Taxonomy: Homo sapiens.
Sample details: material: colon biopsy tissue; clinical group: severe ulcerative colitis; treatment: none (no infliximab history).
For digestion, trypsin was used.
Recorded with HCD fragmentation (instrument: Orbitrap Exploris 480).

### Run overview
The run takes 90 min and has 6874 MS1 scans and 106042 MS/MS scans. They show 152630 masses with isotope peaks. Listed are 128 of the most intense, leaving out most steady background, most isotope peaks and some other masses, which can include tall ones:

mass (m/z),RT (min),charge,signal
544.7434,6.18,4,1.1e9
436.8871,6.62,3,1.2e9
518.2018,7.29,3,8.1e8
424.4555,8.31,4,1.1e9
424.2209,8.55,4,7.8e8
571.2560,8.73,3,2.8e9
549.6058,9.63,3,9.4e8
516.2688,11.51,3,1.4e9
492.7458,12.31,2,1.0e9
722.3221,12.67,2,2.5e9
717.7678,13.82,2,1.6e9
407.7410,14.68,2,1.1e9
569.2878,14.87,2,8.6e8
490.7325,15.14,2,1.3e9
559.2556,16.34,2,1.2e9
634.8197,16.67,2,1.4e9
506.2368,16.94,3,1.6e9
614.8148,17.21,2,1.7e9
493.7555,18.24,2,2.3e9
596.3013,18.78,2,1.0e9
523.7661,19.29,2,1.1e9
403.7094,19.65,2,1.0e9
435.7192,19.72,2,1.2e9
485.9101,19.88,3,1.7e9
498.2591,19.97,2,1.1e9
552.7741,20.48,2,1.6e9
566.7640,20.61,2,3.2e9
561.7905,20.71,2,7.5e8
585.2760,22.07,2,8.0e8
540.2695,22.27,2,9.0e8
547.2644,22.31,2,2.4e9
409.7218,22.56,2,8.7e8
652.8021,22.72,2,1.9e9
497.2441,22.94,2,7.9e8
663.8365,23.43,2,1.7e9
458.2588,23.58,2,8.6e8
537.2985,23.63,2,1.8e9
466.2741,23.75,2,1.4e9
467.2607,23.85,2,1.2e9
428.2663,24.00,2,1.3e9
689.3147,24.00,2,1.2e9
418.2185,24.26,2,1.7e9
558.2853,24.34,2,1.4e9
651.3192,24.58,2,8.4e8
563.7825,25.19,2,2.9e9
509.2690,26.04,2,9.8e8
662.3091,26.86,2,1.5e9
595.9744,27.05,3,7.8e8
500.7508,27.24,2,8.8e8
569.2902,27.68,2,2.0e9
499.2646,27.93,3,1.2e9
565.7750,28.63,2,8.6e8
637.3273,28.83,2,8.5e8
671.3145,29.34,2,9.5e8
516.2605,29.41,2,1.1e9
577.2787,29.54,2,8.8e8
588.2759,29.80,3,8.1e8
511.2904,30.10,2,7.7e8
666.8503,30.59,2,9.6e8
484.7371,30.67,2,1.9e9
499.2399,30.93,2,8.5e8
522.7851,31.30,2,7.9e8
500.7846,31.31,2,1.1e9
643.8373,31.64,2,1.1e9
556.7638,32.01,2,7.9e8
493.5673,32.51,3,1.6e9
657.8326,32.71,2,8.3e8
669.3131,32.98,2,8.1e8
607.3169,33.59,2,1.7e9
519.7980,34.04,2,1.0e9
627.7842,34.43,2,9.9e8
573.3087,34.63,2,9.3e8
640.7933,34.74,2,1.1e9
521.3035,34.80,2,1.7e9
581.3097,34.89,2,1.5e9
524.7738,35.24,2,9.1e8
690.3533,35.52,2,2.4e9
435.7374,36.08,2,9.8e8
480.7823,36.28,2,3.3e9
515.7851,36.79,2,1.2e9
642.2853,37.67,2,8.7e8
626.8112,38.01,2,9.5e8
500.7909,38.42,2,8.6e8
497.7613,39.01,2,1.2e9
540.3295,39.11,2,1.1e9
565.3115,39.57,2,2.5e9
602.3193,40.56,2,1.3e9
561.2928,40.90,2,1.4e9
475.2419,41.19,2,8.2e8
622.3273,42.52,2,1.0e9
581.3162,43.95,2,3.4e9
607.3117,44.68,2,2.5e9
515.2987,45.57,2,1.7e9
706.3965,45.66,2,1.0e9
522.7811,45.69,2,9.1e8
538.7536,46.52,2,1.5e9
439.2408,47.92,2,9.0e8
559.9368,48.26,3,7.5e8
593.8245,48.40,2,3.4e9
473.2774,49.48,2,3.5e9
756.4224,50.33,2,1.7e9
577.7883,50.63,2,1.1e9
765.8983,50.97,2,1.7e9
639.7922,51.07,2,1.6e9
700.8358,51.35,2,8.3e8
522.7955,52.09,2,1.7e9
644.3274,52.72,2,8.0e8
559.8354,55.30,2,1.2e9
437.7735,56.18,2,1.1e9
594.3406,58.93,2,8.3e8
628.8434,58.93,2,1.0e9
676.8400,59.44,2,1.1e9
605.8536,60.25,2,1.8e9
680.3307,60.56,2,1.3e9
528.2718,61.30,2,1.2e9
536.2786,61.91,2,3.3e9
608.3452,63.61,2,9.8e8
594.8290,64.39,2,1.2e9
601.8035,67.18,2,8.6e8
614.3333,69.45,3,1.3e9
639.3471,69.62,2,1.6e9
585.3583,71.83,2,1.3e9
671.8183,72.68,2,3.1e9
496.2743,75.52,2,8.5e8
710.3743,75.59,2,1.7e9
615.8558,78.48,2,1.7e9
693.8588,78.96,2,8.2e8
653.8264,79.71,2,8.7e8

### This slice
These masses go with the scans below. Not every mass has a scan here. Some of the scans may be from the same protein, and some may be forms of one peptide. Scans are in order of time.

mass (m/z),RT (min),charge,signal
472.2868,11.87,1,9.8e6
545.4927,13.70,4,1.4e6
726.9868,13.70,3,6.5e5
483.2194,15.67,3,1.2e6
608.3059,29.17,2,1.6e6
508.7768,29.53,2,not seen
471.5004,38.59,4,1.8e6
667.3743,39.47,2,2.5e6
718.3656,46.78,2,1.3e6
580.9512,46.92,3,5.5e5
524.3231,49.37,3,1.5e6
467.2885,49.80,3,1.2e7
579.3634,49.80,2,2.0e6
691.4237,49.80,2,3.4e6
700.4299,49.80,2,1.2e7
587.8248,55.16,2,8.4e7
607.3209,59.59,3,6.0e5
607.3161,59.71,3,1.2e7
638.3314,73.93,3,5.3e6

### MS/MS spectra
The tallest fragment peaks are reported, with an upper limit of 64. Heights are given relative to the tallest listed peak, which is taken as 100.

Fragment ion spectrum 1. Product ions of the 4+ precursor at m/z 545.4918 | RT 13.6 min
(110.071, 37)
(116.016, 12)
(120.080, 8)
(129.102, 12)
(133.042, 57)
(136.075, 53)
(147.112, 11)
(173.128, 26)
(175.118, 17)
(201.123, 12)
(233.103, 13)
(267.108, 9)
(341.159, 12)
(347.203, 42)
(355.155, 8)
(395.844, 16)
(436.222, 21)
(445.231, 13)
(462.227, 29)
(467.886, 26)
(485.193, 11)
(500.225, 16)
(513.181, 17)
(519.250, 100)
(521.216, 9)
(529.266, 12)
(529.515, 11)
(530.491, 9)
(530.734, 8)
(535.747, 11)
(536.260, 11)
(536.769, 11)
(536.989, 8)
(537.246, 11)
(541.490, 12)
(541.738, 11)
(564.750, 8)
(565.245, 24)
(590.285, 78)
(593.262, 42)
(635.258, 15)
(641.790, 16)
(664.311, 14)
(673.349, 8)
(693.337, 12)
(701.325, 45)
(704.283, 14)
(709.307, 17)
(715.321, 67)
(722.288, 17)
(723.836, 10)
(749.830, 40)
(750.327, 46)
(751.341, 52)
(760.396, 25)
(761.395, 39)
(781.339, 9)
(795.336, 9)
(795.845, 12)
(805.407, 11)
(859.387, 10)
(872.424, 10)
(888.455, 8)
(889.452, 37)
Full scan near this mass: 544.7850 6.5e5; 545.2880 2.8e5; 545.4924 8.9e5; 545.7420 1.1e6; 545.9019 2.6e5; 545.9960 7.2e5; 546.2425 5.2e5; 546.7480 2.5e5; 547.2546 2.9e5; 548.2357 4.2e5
Peaks accounted for: 175.118 is y(1) | 347.203 is y(3) | 462.227 is y(4) | 519.250 is y(5) | 590.285 is y(6) | 750.327 is y(7) | 513.181 is b(4) | 709.307 is b(6) | 355.155 is b(6)(2+) | 564.750 is b(10)(2+) | 593.262 is b(11)(2+) | 395.844 is b(11)(3+) | 641.790 is b(12)(2+) | 715.321 is b(13)(2+) | 795.336 is b(14)(2+) | 635.258 is b(18)(3+) | 485.193 is a(4) | 110.071 is imm H | 120.080 is imm F | 133.042 is imm C(cam)
Sequence: TC(+57.02)NHPVPQHGGPFC(+57.02)AGDATR
Reliability: 0.99

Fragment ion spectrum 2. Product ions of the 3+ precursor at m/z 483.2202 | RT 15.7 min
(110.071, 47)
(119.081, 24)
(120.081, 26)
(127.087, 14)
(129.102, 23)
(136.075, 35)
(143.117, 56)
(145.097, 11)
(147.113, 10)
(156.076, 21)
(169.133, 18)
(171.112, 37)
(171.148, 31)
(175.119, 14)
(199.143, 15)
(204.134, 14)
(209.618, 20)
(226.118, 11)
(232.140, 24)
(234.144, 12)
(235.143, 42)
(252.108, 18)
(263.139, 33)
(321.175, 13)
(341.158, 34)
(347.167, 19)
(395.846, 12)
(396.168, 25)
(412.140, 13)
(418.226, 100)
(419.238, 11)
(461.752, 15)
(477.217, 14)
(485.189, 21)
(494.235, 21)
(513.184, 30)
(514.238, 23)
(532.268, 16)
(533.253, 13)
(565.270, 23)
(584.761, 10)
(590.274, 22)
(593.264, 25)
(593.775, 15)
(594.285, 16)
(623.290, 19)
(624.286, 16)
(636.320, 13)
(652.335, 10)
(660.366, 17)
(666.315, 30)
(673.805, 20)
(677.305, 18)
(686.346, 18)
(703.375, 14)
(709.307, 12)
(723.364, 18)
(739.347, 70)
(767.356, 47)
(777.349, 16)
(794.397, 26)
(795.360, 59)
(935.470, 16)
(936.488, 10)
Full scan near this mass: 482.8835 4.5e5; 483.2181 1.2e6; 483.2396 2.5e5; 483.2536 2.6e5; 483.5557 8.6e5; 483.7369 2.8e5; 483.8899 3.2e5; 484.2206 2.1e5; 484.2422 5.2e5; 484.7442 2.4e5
Peaks accounted for: 147.113 is y(1) | 234.144 is y(2) | 321.175 is y(3) | 418.226 is y(4) | 209.618 is y(4)(2+) | 533.253 is y(5) | 590.274 is y(6) | 677.305 is y(7) | 129.102 is y(1)-18 | 396.168 is b(3)-18 | 623.290 is b(5)-18 | 494.235 is HLNE internal | 110.071 is imm H | 120.081 is imm F
Sequence: EFHLNESGDPSSK at M+1
Reliability: 0.90

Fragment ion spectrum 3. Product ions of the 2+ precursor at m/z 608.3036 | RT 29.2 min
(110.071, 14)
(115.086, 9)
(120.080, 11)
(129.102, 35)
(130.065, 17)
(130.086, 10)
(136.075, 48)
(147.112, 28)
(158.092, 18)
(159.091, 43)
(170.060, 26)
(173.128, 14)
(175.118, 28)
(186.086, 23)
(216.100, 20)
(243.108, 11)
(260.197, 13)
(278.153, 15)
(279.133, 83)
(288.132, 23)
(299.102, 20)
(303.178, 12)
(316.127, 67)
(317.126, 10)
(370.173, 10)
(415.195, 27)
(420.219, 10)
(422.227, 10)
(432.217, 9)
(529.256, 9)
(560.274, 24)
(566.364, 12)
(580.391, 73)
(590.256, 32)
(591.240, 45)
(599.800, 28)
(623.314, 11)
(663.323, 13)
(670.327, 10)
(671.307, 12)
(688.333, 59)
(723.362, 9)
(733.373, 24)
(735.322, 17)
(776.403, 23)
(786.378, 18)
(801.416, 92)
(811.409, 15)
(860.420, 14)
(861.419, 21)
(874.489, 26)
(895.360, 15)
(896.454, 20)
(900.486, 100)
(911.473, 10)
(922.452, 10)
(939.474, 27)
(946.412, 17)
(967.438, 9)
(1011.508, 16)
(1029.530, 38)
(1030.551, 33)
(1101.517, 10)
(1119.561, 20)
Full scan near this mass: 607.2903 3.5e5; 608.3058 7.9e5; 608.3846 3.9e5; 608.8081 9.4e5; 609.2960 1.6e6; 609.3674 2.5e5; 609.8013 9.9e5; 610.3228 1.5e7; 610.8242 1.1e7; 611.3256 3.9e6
Peaks accounted for: 175.118 is y(1) | 303.178 is y(2) | 432.217 is y(3) | 560.274 is y(4) | 688.333 is y(5) | 801.416 is y(6) | 900.486 is y(7) | 1029.530 is y(8) | 316.127 is b(2) | 415.195 is b(3) | 158.092 is y(1)-17 | 670.327 is y(5)-18 | 671.307 is y(5)-17 | 1011.508 is y(8)-18 | 288.132 is a(2) | 159.091 is imm W
Sequence: WEVLQQEQR
Reliability: 0.90

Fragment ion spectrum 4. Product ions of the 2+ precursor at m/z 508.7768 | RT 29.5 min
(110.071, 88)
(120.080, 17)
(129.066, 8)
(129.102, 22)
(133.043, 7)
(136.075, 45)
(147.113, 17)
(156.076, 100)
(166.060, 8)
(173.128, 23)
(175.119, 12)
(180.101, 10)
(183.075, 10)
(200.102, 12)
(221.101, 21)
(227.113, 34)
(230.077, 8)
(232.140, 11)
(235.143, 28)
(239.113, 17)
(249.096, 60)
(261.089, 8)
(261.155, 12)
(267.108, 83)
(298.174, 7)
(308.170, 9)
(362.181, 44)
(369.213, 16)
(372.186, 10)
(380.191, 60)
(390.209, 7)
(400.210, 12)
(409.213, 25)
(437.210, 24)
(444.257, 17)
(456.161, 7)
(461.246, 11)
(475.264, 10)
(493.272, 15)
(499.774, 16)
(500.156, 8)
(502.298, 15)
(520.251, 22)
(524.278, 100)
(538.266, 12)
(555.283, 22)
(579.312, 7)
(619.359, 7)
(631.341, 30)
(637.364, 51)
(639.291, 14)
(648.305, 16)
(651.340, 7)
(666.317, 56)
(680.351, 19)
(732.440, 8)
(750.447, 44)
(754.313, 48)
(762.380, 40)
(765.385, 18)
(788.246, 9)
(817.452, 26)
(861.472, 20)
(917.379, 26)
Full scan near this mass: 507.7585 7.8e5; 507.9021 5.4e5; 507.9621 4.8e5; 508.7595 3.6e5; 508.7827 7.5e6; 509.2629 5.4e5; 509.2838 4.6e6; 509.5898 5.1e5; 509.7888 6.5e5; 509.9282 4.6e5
Peaks accounted for: 156.076 is y(1) | 227.113 is y(2) | 524.278 is y(5) | 637.364 is y(6) | 750.447 is y(7) | 444.257 is y(8)(2+) | 267.108 is b(2) | 380.191 is b(3) | 493.272 is b(4) | 861.472 is b(8) | 409.213 is y(4)-18 | 619.359 is y(6)-18 | 732.440 is y(7)-18 | 249.096 is b(2)-18 | 362.181 is b(3)-18 | 475.264 is b(4)-18 | 239.113 is a(2) | 499.774 is parent-18(2+) | 298.174 is LPS internal | 369.213 is PSLA internal | 110.071 is imm H
Sequence: EHILPSLAH
Reliability: 0.99

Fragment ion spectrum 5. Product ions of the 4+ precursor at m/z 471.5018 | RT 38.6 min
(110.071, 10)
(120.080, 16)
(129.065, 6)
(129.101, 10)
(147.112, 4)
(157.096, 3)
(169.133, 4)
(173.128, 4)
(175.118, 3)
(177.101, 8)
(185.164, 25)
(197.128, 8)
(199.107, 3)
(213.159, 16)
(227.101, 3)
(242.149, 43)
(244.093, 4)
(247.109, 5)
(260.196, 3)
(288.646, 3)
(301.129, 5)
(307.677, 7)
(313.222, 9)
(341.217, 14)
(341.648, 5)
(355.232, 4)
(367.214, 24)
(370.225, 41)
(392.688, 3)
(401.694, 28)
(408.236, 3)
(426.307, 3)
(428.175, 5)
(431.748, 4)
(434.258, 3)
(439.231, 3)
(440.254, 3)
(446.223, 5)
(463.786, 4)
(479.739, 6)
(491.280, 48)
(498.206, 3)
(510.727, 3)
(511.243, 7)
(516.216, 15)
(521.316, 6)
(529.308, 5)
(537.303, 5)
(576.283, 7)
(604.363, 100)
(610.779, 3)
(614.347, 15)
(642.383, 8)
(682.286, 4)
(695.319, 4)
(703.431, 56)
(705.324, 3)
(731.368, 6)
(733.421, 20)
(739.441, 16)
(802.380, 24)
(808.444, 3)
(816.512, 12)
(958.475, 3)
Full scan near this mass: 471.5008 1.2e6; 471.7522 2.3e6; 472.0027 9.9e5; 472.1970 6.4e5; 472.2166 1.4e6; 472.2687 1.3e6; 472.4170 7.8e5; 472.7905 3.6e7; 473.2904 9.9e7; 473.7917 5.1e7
Peaks accounted for: 175.118 is y(1) | 439.231 is y(3) | 576.283 is y(4) | 288.646 is y(4)(2+) | 705.324 is y(5) | 802.380 is y(6) | 401.694 is y(6)(2+) | 958.475 is y(8) | 479.739 is y(8)(2+) | 408.236 is b(3) | 521.316 is b(4) | 392.688 is y(6)-18(2+) | 808.444 is b(7)-18 | 110.071 is imm H | 120.080 is imm F
Sequence: K(+43.01)HVLFGTVGVPEHTYR
Reliability: 0.85

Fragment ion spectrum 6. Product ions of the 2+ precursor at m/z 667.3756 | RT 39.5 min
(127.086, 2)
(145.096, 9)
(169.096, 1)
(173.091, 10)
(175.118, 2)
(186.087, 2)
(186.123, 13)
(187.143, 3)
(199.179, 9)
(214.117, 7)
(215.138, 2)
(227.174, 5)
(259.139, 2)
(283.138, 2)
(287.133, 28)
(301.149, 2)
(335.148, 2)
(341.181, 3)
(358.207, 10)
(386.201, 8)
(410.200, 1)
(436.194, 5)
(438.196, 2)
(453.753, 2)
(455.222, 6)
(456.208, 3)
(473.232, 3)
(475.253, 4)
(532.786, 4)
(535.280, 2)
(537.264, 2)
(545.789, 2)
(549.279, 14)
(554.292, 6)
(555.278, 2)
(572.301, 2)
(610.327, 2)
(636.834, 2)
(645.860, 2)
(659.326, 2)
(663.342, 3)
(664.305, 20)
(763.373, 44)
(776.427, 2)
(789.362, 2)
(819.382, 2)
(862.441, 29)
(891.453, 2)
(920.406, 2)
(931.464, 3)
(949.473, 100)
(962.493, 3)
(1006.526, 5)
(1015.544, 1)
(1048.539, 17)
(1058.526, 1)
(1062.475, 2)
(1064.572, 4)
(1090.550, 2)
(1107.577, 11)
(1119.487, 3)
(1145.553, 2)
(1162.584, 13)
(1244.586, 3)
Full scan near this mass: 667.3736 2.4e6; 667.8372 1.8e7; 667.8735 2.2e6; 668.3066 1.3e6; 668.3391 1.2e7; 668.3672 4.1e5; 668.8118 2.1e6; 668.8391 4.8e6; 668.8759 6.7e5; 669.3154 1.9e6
Peaks accounted for: 175.118 is y(1) | 610.327 is y(4) | 475.253 is y(7)(2+) | 1006.526 is y(8) | 1107.577 is y(9) | 554.292 is y(9)(2+) | 227.174 is b(2) | 259.139 is y(2)-17 | 1090.550 is y(9)-17 | 199.179 is a(2)
Sequence: IITGPEIK(+43.01)YTR
Reliability: 0.35

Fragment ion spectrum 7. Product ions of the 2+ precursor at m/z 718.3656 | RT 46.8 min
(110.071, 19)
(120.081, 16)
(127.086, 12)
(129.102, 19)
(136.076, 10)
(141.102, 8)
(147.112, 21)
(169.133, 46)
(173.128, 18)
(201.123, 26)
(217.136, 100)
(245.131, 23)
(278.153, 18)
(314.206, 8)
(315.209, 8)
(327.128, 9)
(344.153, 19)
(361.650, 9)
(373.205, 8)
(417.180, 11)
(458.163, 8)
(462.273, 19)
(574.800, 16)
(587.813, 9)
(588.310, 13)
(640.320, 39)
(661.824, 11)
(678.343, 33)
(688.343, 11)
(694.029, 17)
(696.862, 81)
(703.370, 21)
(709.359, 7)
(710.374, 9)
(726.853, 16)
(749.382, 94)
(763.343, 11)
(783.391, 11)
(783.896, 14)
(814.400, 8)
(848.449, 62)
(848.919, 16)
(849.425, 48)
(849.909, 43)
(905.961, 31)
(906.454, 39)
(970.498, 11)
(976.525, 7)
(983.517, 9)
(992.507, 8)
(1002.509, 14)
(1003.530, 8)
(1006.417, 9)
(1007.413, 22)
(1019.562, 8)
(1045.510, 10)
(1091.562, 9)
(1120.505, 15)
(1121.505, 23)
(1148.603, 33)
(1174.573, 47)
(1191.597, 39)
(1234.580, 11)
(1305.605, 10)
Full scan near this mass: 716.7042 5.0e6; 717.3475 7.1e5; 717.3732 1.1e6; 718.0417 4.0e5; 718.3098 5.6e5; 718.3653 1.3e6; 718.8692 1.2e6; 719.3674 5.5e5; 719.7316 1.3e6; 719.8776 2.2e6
Peaks accounted for: 147.112 is y(1) | 278.153 is y(2) | 462.273 is y(4) | 678.343 is y(6) | 749.382 is y(7) | 848.449 is y(8) | 1019.562 is y(9) | 1191.597 is y(11) | 661.824 is y(12)(2+) | 245.131 is b(2) | 417.180 is b(4) | 1045.510 is b(10) | 129.102 is y(1)-18 | 1174.573 is y(11)-17 | 1305.605 is y(12)-17 | 217.136 is a(2) | 709.359 is parent-18(2+) | 344.153 is GDK(+43.01) internal
Sequence: IMGDK(+43.01)VASEALMK
Reliability: 0.90

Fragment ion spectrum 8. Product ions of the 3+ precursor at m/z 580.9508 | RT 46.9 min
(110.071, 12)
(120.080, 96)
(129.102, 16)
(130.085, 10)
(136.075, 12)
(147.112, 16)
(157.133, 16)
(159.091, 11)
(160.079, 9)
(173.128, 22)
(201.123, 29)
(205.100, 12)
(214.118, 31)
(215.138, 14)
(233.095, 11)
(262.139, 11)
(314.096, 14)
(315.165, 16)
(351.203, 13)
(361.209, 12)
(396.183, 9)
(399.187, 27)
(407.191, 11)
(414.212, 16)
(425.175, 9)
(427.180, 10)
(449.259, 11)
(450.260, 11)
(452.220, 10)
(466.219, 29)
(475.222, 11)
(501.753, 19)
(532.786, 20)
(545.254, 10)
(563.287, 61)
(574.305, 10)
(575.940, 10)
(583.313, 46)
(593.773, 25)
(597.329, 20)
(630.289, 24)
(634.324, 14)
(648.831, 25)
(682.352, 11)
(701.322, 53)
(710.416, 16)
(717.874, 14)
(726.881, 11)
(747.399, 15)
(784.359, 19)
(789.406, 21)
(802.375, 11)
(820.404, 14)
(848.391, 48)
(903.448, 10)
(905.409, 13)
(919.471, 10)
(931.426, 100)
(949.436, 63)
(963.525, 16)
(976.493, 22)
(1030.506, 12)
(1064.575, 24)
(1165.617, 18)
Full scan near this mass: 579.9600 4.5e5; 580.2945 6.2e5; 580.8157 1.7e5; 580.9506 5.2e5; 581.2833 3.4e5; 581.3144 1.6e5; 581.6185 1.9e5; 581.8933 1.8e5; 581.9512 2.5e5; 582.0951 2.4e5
Peaks accounted for: 147.112 is y(1) | 262.139 is y(2) | 361.209 is y(3) | 597.329 is y(5) | 710.416 is y(6) | 963.525 is y(9) | 1064.575 is y(10) | 532.786 is y(10)(2+) | 1165.617 is y(11) | 583.313 is y(11)(2+) | 648.831 is y(12)(2+) | 129.102 is y(1)-18 | 130.085 is y(1)-17 | 574.305 is y(11)-18(2+) | 314.096 is b(3)-18 | 427.180 is b(4)-18 | 110.071 is imm H
Sequence: ESDIMTTN(-17.03)GVIHVVDK
Reliability: 0.70

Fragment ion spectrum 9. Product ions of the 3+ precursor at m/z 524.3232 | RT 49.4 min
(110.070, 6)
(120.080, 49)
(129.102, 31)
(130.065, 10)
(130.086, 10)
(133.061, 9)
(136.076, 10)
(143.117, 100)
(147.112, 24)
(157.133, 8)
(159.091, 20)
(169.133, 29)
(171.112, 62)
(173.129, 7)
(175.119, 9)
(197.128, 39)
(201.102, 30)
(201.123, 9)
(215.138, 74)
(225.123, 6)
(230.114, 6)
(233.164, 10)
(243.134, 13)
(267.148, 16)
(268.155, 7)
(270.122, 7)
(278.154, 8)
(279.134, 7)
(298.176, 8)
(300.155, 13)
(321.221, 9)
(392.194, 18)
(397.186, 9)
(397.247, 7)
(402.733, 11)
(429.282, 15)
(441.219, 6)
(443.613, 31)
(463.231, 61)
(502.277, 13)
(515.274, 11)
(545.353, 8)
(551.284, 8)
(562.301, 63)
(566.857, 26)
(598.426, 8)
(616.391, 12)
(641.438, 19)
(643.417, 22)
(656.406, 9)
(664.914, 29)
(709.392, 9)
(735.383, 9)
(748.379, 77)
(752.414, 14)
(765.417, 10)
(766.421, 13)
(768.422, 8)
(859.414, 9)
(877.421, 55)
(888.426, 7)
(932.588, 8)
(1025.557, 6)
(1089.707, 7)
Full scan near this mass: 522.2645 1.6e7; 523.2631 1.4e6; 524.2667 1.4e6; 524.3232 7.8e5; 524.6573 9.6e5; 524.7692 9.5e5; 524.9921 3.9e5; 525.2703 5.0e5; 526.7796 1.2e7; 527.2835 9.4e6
Peaks accounted for: 147.112 is y(1) | 641.438 is y(5) | 321.221 is y(5)(2+) | 932.588 is y(7) | 566.857 is y(9)(2+) | 616.391 is y(10)(2+) | 664.914 is y(11)(2+) | 443.613 is y(11)(3+) | 243.134 is b(2) | 129.102 is y(1)-18 | 130.086 is y(1)-17 | 656.406 is y(11)-17(2+) | 225.123 is b(2)-18 | 215.138 is a(2) | 136.076 is imm Y
Sequence: EIPVTVYKPIIK(+43.01)K
Reliability: 0.80
Lower-ranked matches: EIPVTVYK(+43.01)PIIKK (prob. 0.05)
The doubt is over which residue is modified.

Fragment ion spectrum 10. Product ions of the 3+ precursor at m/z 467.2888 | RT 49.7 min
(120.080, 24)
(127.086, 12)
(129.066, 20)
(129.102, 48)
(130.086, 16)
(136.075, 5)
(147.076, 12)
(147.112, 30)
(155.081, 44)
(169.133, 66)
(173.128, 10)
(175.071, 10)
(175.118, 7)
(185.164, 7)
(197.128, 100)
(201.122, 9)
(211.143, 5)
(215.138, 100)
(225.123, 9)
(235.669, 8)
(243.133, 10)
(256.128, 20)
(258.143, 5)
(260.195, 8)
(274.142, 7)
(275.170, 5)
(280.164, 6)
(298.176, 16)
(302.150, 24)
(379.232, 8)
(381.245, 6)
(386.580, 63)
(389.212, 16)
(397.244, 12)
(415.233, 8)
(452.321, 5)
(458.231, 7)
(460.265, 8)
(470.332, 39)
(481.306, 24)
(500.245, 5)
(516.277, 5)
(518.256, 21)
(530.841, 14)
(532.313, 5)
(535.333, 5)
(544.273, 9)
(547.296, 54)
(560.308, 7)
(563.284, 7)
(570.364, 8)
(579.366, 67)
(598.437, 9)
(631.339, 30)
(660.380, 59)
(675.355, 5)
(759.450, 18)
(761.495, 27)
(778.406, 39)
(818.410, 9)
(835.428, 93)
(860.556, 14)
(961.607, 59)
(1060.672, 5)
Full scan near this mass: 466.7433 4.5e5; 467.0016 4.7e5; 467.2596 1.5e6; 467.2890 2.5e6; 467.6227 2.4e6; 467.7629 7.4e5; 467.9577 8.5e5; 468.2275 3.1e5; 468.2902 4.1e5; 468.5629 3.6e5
Peaks accounted for: 147.112 is y(1) | 260.195 is y(2) | 470.332 is y(4) | 235.669 is y(4)(2+) | 761.495 is y(6) | 381.245 is y(6)(2+) | 860.556 is y(7) | 961.607 is y(8) | 481.306 is y(8)(2+) | 1060.672 is y(9) | 530.841 is y(9)(2+) | 579.366 is y(10)(2+) | 386.580 is y(10)(3+) | 243.133 is b(2) | 129.102 is y(1)-18 | 130.086 is y(1)-17 | 452.321 is y(4)-18 | 570.364 is y(10)-18(2+) | 225.123 is b(2)-18 | 215.138 is a(2) | 280.164 is PVT-18 internal | 298.176 is PVT internal | 397.244 is PVTV internal | 560.308 is PVTVY internal | 136.075 is imm Y
Sequence: EIPVTVYKPIIK
Reliability: 0.99

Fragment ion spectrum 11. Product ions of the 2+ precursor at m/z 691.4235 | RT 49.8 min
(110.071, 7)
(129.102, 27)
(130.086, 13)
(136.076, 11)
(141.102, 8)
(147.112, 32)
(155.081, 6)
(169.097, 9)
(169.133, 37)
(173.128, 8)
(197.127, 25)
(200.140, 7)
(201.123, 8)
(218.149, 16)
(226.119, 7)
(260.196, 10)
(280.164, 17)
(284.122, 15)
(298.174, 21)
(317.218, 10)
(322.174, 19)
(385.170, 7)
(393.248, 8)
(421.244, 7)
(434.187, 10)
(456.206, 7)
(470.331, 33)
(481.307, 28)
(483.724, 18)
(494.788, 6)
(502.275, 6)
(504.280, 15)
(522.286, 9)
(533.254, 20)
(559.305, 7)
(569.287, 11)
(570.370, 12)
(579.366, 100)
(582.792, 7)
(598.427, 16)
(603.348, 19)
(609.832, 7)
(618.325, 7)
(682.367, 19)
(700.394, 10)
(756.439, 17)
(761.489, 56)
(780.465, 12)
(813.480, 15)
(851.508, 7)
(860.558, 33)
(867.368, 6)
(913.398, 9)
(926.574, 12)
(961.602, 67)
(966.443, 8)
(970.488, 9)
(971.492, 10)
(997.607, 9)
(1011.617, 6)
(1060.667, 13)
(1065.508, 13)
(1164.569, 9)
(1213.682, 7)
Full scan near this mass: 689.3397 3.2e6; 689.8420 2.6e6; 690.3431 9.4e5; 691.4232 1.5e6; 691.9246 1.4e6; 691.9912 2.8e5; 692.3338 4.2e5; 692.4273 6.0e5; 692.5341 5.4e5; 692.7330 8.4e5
Against scan 10, the neutral mass is about 18.01 Da lighter. Recurring here: scan 10's y(2), y(4), y(6), y(7), y(8), y(8)(2+), y(9) and y(10)(2+).
Peaks accounted for: 147.112 is y(1) | 260.196 is y(2) | 470.331 is y(4) | 598.427 is y(5) | 761.489 is y(6) | 860.558 is y(7) | 961.602 is y(8) | 481.307 is y(8)(2+) | 1060.667 is y(9) | 579.366 is y(10)(2+) | 322.174 is b(3) | 421.244 is b(4) | 522.286 is b(5) | 129.102 is y(1)-18 | 130.086 is y(1)-17 | 504.280 is b(5)-18 | 603.348 is b(6)-18 | 197.127 is a(2) | 393.248 is a(4) | 173.128 is VT-28 internal | 201.123 is VT internal | 280.164 is PVT-18 internal | 298.174 is PVT internal | 136.076 is imm Y
Sequence: (-18.01)-EIPVTVYKPIIK
Reliability: 0.75

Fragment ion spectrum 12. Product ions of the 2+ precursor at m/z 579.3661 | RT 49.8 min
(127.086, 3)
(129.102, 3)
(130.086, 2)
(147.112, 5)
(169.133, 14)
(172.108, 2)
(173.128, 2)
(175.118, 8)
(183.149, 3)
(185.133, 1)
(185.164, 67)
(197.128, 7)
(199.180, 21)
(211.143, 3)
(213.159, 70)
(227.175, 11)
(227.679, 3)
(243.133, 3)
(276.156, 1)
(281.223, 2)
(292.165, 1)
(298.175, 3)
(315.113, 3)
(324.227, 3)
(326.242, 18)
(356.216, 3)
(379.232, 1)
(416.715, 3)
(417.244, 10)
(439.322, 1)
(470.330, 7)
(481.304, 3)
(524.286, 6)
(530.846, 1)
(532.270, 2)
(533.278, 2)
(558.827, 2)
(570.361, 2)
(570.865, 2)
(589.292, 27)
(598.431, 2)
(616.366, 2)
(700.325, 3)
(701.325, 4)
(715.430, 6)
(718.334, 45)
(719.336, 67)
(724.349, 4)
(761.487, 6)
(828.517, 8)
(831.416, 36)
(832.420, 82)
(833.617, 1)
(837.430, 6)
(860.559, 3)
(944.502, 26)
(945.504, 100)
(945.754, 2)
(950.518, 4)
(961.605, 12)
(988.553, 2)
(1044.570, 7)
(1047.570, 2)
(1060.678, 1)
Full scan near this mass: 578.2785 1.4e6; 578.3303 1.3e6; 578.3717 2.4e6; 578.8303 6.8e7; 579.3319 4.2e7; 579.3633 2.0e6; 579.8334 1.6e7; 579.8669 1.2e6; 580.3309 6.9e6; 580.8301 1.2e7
Compared with scan 10, this peptide measures about 242.13 Da lighter. The two peak together, so the shorter may have broken off the longer in the ion source. Shared peaks include that scan's y(1), y(4), y(6), y(7), y(8), y(8)(2+), y(9) and y(9)(2+).
Peaks accounted for: 147.112 is y(1) | 470.330 is y(4) | 598.431 is y(5) | 761.487 is y(6) | 860.559 is y(7) | 961.605 is y(8) | 481.304 is y(8)(2+) | 1060.678 is y(9) | 530.846 is y(9)(2+) | 197.128 is b(2) | 298.175 is b(3) | 129.102 is y(1)-18 | 130.086 is y(1)-17 | 379.232 is b(4)-18 | 169.133 is a(2) | 570.361 is parent-18(2+) | 570.865 is parent-18(2+) M+1
Sequence: PVTVYKPIIK
Reliability: 0.90

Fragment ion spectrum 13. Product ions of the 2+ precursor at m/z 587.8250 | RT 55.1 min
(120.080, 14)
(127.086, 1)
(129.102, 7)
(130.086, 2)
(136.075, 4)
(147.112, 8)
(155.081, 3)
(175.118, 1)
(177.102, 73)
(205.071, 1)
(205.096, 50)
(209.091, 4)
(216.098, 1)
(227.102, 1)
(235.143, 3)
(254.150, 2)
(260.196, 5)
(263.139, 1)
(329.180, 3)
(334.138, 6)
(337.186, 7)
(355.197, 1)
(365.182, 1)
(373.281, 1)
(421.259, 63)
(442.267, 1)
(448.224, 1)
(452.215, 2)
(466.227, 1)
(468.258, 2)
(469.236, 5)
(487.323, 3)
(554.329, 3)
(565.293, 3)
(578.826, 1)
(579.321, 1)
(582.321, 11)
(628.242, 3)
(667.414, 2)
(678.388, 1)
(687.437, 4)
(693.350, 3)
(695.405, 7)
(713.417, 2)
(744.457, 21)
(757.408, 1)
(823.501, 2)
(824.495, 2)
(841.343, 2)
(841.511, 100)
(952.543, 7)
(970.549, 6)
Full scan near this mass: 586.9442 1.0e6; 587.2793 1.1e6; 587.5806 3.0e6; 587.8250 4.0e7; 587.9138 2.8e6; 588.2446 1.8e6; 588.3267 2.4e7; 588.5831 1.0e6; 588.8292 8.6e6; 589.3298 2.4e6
Peaks accounted for: 147.112 is y(1) | 260.196 is y(2) | 373.281 is y(3) | 487.323 is y(4) | 687.437 is y(6) | 744.457 is y(7) | 841.511 is y(8) | 421.259 is y(8)(2+) | 970.549 is y(9) | 205.096 is b(2) | 334.138 is b(3) | 129.102 is y(1)-18 | 130.086 is y(1)-17 | 823.501 is y(8)-18 | 952.543 is y(9)-18 | 177.102 is a(2) | 127.086 is PG-28 internal | 155.081 is PG internal | 209.091 is EP-18 internal | 216.098 is TN internal | 227.102 is EP internal | 254.150 is PGV internal | 329.180 is TNI internal | 355.197 is PGVT internal | 442.267 is TNIL internal | 469.236 is PGVTN internal | 582.321 is PGVTNI internal | 120.080 is imm F
Sequence: GFEPGVTNILK
Reliability: 0.99

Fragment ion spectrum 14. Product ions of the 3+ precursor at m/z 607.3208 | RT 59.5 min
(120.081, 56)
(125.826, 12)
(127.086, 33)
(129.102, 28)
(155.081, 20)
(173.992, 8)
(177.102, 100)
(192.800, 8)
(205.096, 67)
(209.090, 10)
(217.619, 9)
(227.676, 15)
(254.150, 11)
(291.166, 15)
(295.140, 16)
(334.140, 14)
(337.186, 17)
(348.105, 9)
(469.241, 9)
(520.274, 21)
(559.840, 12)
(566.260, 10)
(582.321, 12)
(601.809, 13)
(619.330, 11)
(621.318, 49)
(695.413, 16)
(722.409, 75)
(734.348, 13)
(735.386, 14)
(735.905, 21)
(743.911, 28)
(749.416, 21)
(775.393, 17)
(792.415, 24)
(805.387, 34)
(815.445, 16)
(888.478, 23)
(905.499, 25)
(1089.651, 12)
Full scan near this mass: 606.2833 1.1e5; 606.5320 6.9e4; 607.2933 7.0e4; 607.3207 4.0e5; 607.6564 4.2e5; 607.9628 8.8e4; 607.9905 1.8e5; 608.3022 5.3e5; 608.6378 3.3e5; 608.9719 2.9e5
Peaks accounted for: 291.166 is y(3) | 520.274 is y(5) | 621.318 is y(6) | 792.415 is y(7) | 905.499 is y(8) | 743.911 is y(14)(2+) | 205.096 is b(2) | 334.140 is b(3) | 129.102 is y(1)-18 | 775.393 is y(7)-17 | 888.478 is y(8)-17 | 177.102 is a(2) | 127.086 is PG-28 internal | 155.081 is PG internal | 254.150 is PGV internal | 469.241 is PGVTN internal | 582.321 is PGVTNI internal | 120.081 is imm F
Sequence: GFEPGVTNILK(+43.01)TTQGSK
Reliability: 0.40

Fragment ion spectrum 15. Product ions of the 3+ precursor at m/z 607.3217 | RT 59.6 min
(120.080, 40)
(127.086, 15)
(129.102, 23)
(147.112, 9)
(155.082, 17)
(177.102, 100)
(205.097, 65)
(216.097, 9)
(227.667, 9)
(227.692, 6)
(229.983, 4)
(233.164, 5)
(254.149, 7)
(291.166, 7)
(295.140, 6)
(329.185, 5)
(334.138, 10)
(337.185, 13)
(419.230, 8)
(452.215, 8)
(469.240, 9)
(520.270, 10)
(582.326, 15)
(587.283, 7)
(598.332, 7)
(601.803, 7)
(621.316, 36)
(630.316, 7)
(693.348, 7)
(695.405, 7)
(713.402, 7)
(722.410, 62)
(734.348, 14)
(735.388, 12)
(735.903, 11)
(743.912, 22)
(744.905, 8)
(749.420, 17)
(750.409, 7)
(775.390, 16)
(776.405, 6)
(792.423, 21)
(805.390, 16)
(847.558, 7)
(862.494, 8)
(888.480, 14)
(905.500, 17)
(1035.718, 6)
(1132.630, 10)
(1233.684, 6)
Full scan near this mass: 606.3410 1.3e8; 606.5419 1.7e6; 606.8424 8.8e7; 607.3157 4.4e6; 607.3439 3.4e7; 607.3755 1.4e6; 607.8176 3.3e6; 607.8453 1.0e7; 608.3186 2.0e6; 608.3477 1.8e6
Relative to scan 13, this peptide measures about 645.31 Da heavier. The peaks in common include scan 13's b(2), b(3) and y(1). Shifted by that mass, divided by the ion's charge: scan 13's y(2) to 905.500 (y(8) here), y(4) to 1132.630 (y(10) here), y(8)(2+) to 743.912 (y(14)(2+) here).
Peaks accounted for: 147.112 is y(1) | 291.166 is y(3) | 419.230 is y(4) | 520.270 is y(5) | 621.316 is y(6) | 792.423 is y(7) | 905.500 is y(8) | 1132.630 is y(10) | 1233.684 is y(11) | 743.912 is y(14)(2+) | 205.097 is b(2) | 334.138 is b(3) | 587.283 is b(6) | 129.102 is y(1)-18 | 775.390 is y(7)-17 | 888.480 is y(8)-17 | 735.388 is y(14)-17(2+) | 177.102 is a(2) | 127.086 is PG-28 internal | 155.082 is PG internal | 216.097 is TN internal | 254.149 is PGV internal | 469.240 is PGVTN internal | 582.326 is PGVTNI internal | 120.080 is imm F
Sequence: GFEPGVTNILK(+43.01)TTQGSK
Reliability: 0.90

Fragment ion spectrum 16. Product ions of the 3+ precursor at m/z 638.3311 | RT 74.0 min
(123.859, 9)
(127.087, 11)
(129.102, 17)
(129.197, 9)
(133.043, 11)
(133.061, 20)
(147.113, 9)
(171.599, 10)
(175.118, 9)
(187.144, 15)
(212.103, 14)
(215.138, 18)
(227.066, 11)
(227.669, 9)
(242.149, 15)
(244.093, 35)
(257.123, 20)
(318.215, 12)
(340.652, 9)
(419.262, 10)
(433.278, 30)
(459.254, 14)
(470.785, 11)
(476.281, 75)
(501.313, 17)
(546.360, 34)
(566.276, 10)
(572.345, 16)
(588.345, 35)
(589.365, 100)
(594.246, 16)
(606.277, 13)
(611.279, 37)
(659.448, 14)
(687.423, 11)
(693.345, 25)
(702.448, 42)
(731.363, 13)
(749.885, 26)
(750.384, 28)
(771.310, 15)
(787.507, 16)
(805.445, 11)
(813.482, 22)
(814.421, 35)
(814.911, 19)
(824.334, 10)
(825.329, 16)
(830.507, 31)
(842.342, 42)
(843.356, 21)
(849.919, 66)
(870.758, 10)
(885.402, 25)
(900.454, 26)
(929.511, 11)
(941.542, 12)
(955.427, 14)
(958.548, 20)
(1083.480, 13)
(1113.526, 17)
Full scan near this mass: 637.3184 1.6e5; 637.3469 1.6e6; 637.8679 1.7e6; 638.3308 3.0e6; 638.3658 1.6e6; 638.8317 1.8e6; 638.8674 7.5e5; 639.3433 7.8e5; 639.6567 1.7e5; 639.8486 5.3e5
Peaks accounted for: 147.113 is y(1) | 318.215 is y(2) | 419.262 is y(3) | 476.281 is y(4) | 589.365 is y(5) | 702.448 is y(6) | 830.507 is y(7) | 244.093 is b(2) | 611.279 is b(6) | 771.310 is b(7) | 842.342 is b(8) | 955.427 is b(9) | 1083.480 is b(10) | 129.102 is y(1)-18 | 459.254 is y(4)-17 | 572.345 is y(5)-17 | 813.482 is y(7)-17 | 941.542 is y(8)-17 | 470.785 is y(8)-18(2+) | 227.066 is b(2)-17 | 594.246 is b(6)-17 | 824.334 is b(8)-18 | 825.329 is b(8)-17 | 212.103 is PN internal | 242.149 is LQ internal | 257.123 is QQ internal | 133.043 is imm C(cam)
Sequence: DQGPNVC(+57.02)ALQQILGTK(+43.01)K
Reliability: 0.90

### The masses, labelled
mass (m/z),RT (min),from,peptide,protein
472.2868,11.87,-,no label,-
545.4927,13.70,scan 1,TC(+57.02)NHPVPQHGGPFC(+57.02)AGDATR,CFP
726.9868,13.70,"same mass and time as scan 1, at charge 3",TC(+57.02)NHPVPQHGGPFC(+57.02)AGDATR,CFP
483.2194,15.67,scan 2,EFHLNESGDPSSK at M+1,SET (or a close relative)
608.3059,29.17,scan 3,WEVLQQEQR,GORAB
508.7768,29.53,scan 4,EHILPSLAH,HDHD3
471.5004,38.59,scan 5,K(+43.01)HVLFGTVGVPEHTYR,THY1
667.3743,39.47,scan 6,IITGPEIK(+43.01)YTR (only a guess),"POSTN, if the peptide is right"
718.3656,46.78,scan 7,IMGDK(+43.01)VASEALMK,POSTN
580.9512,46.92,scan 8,ESDIMTTN(-17.03)GVIHVVDK (uncertain),"POSTN, if the peptide is right"
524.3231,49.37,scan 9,EIPVTVYKPIIK(+43.01)K (site uncertain),a variant or close relative of POSTN
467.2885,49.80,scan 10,EIPVTVYKPIIK,a variant or close relative of POSTN
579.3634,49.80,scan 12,PVTVYKPIIK,a variant or close relative of POSTN
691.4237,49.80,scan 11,(-18.01)-EIPVTVYKPIIK (uncertain),"a variant or close relative of POSTN, if the peptide is right"
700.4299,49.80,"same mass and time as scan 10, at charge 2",EIPVTVYKPIIK,a variant or close relative of POSTN
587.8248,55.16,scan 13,GFEPGVTNILK,POSTN
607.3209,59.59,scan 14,GFEPGVTNILK(+43.01)TTQGSK (only a guess),"POSTN, if the peptide is right"
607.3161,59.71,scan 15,GFEPGVTNILK(+43.01)TTQGSK,POSTN
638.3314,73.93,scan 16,DQGPNVC(+57.02)ALQQILGTK(+43.01)K,POSTN

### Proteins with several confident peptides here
- Scans 7, 9, 10, 12, 13, 15 and 16: 7 peptides of Periostin (POSTN, Q15063) or of its close relatives. Scans 6, 8, 11 and 14 may belong here too.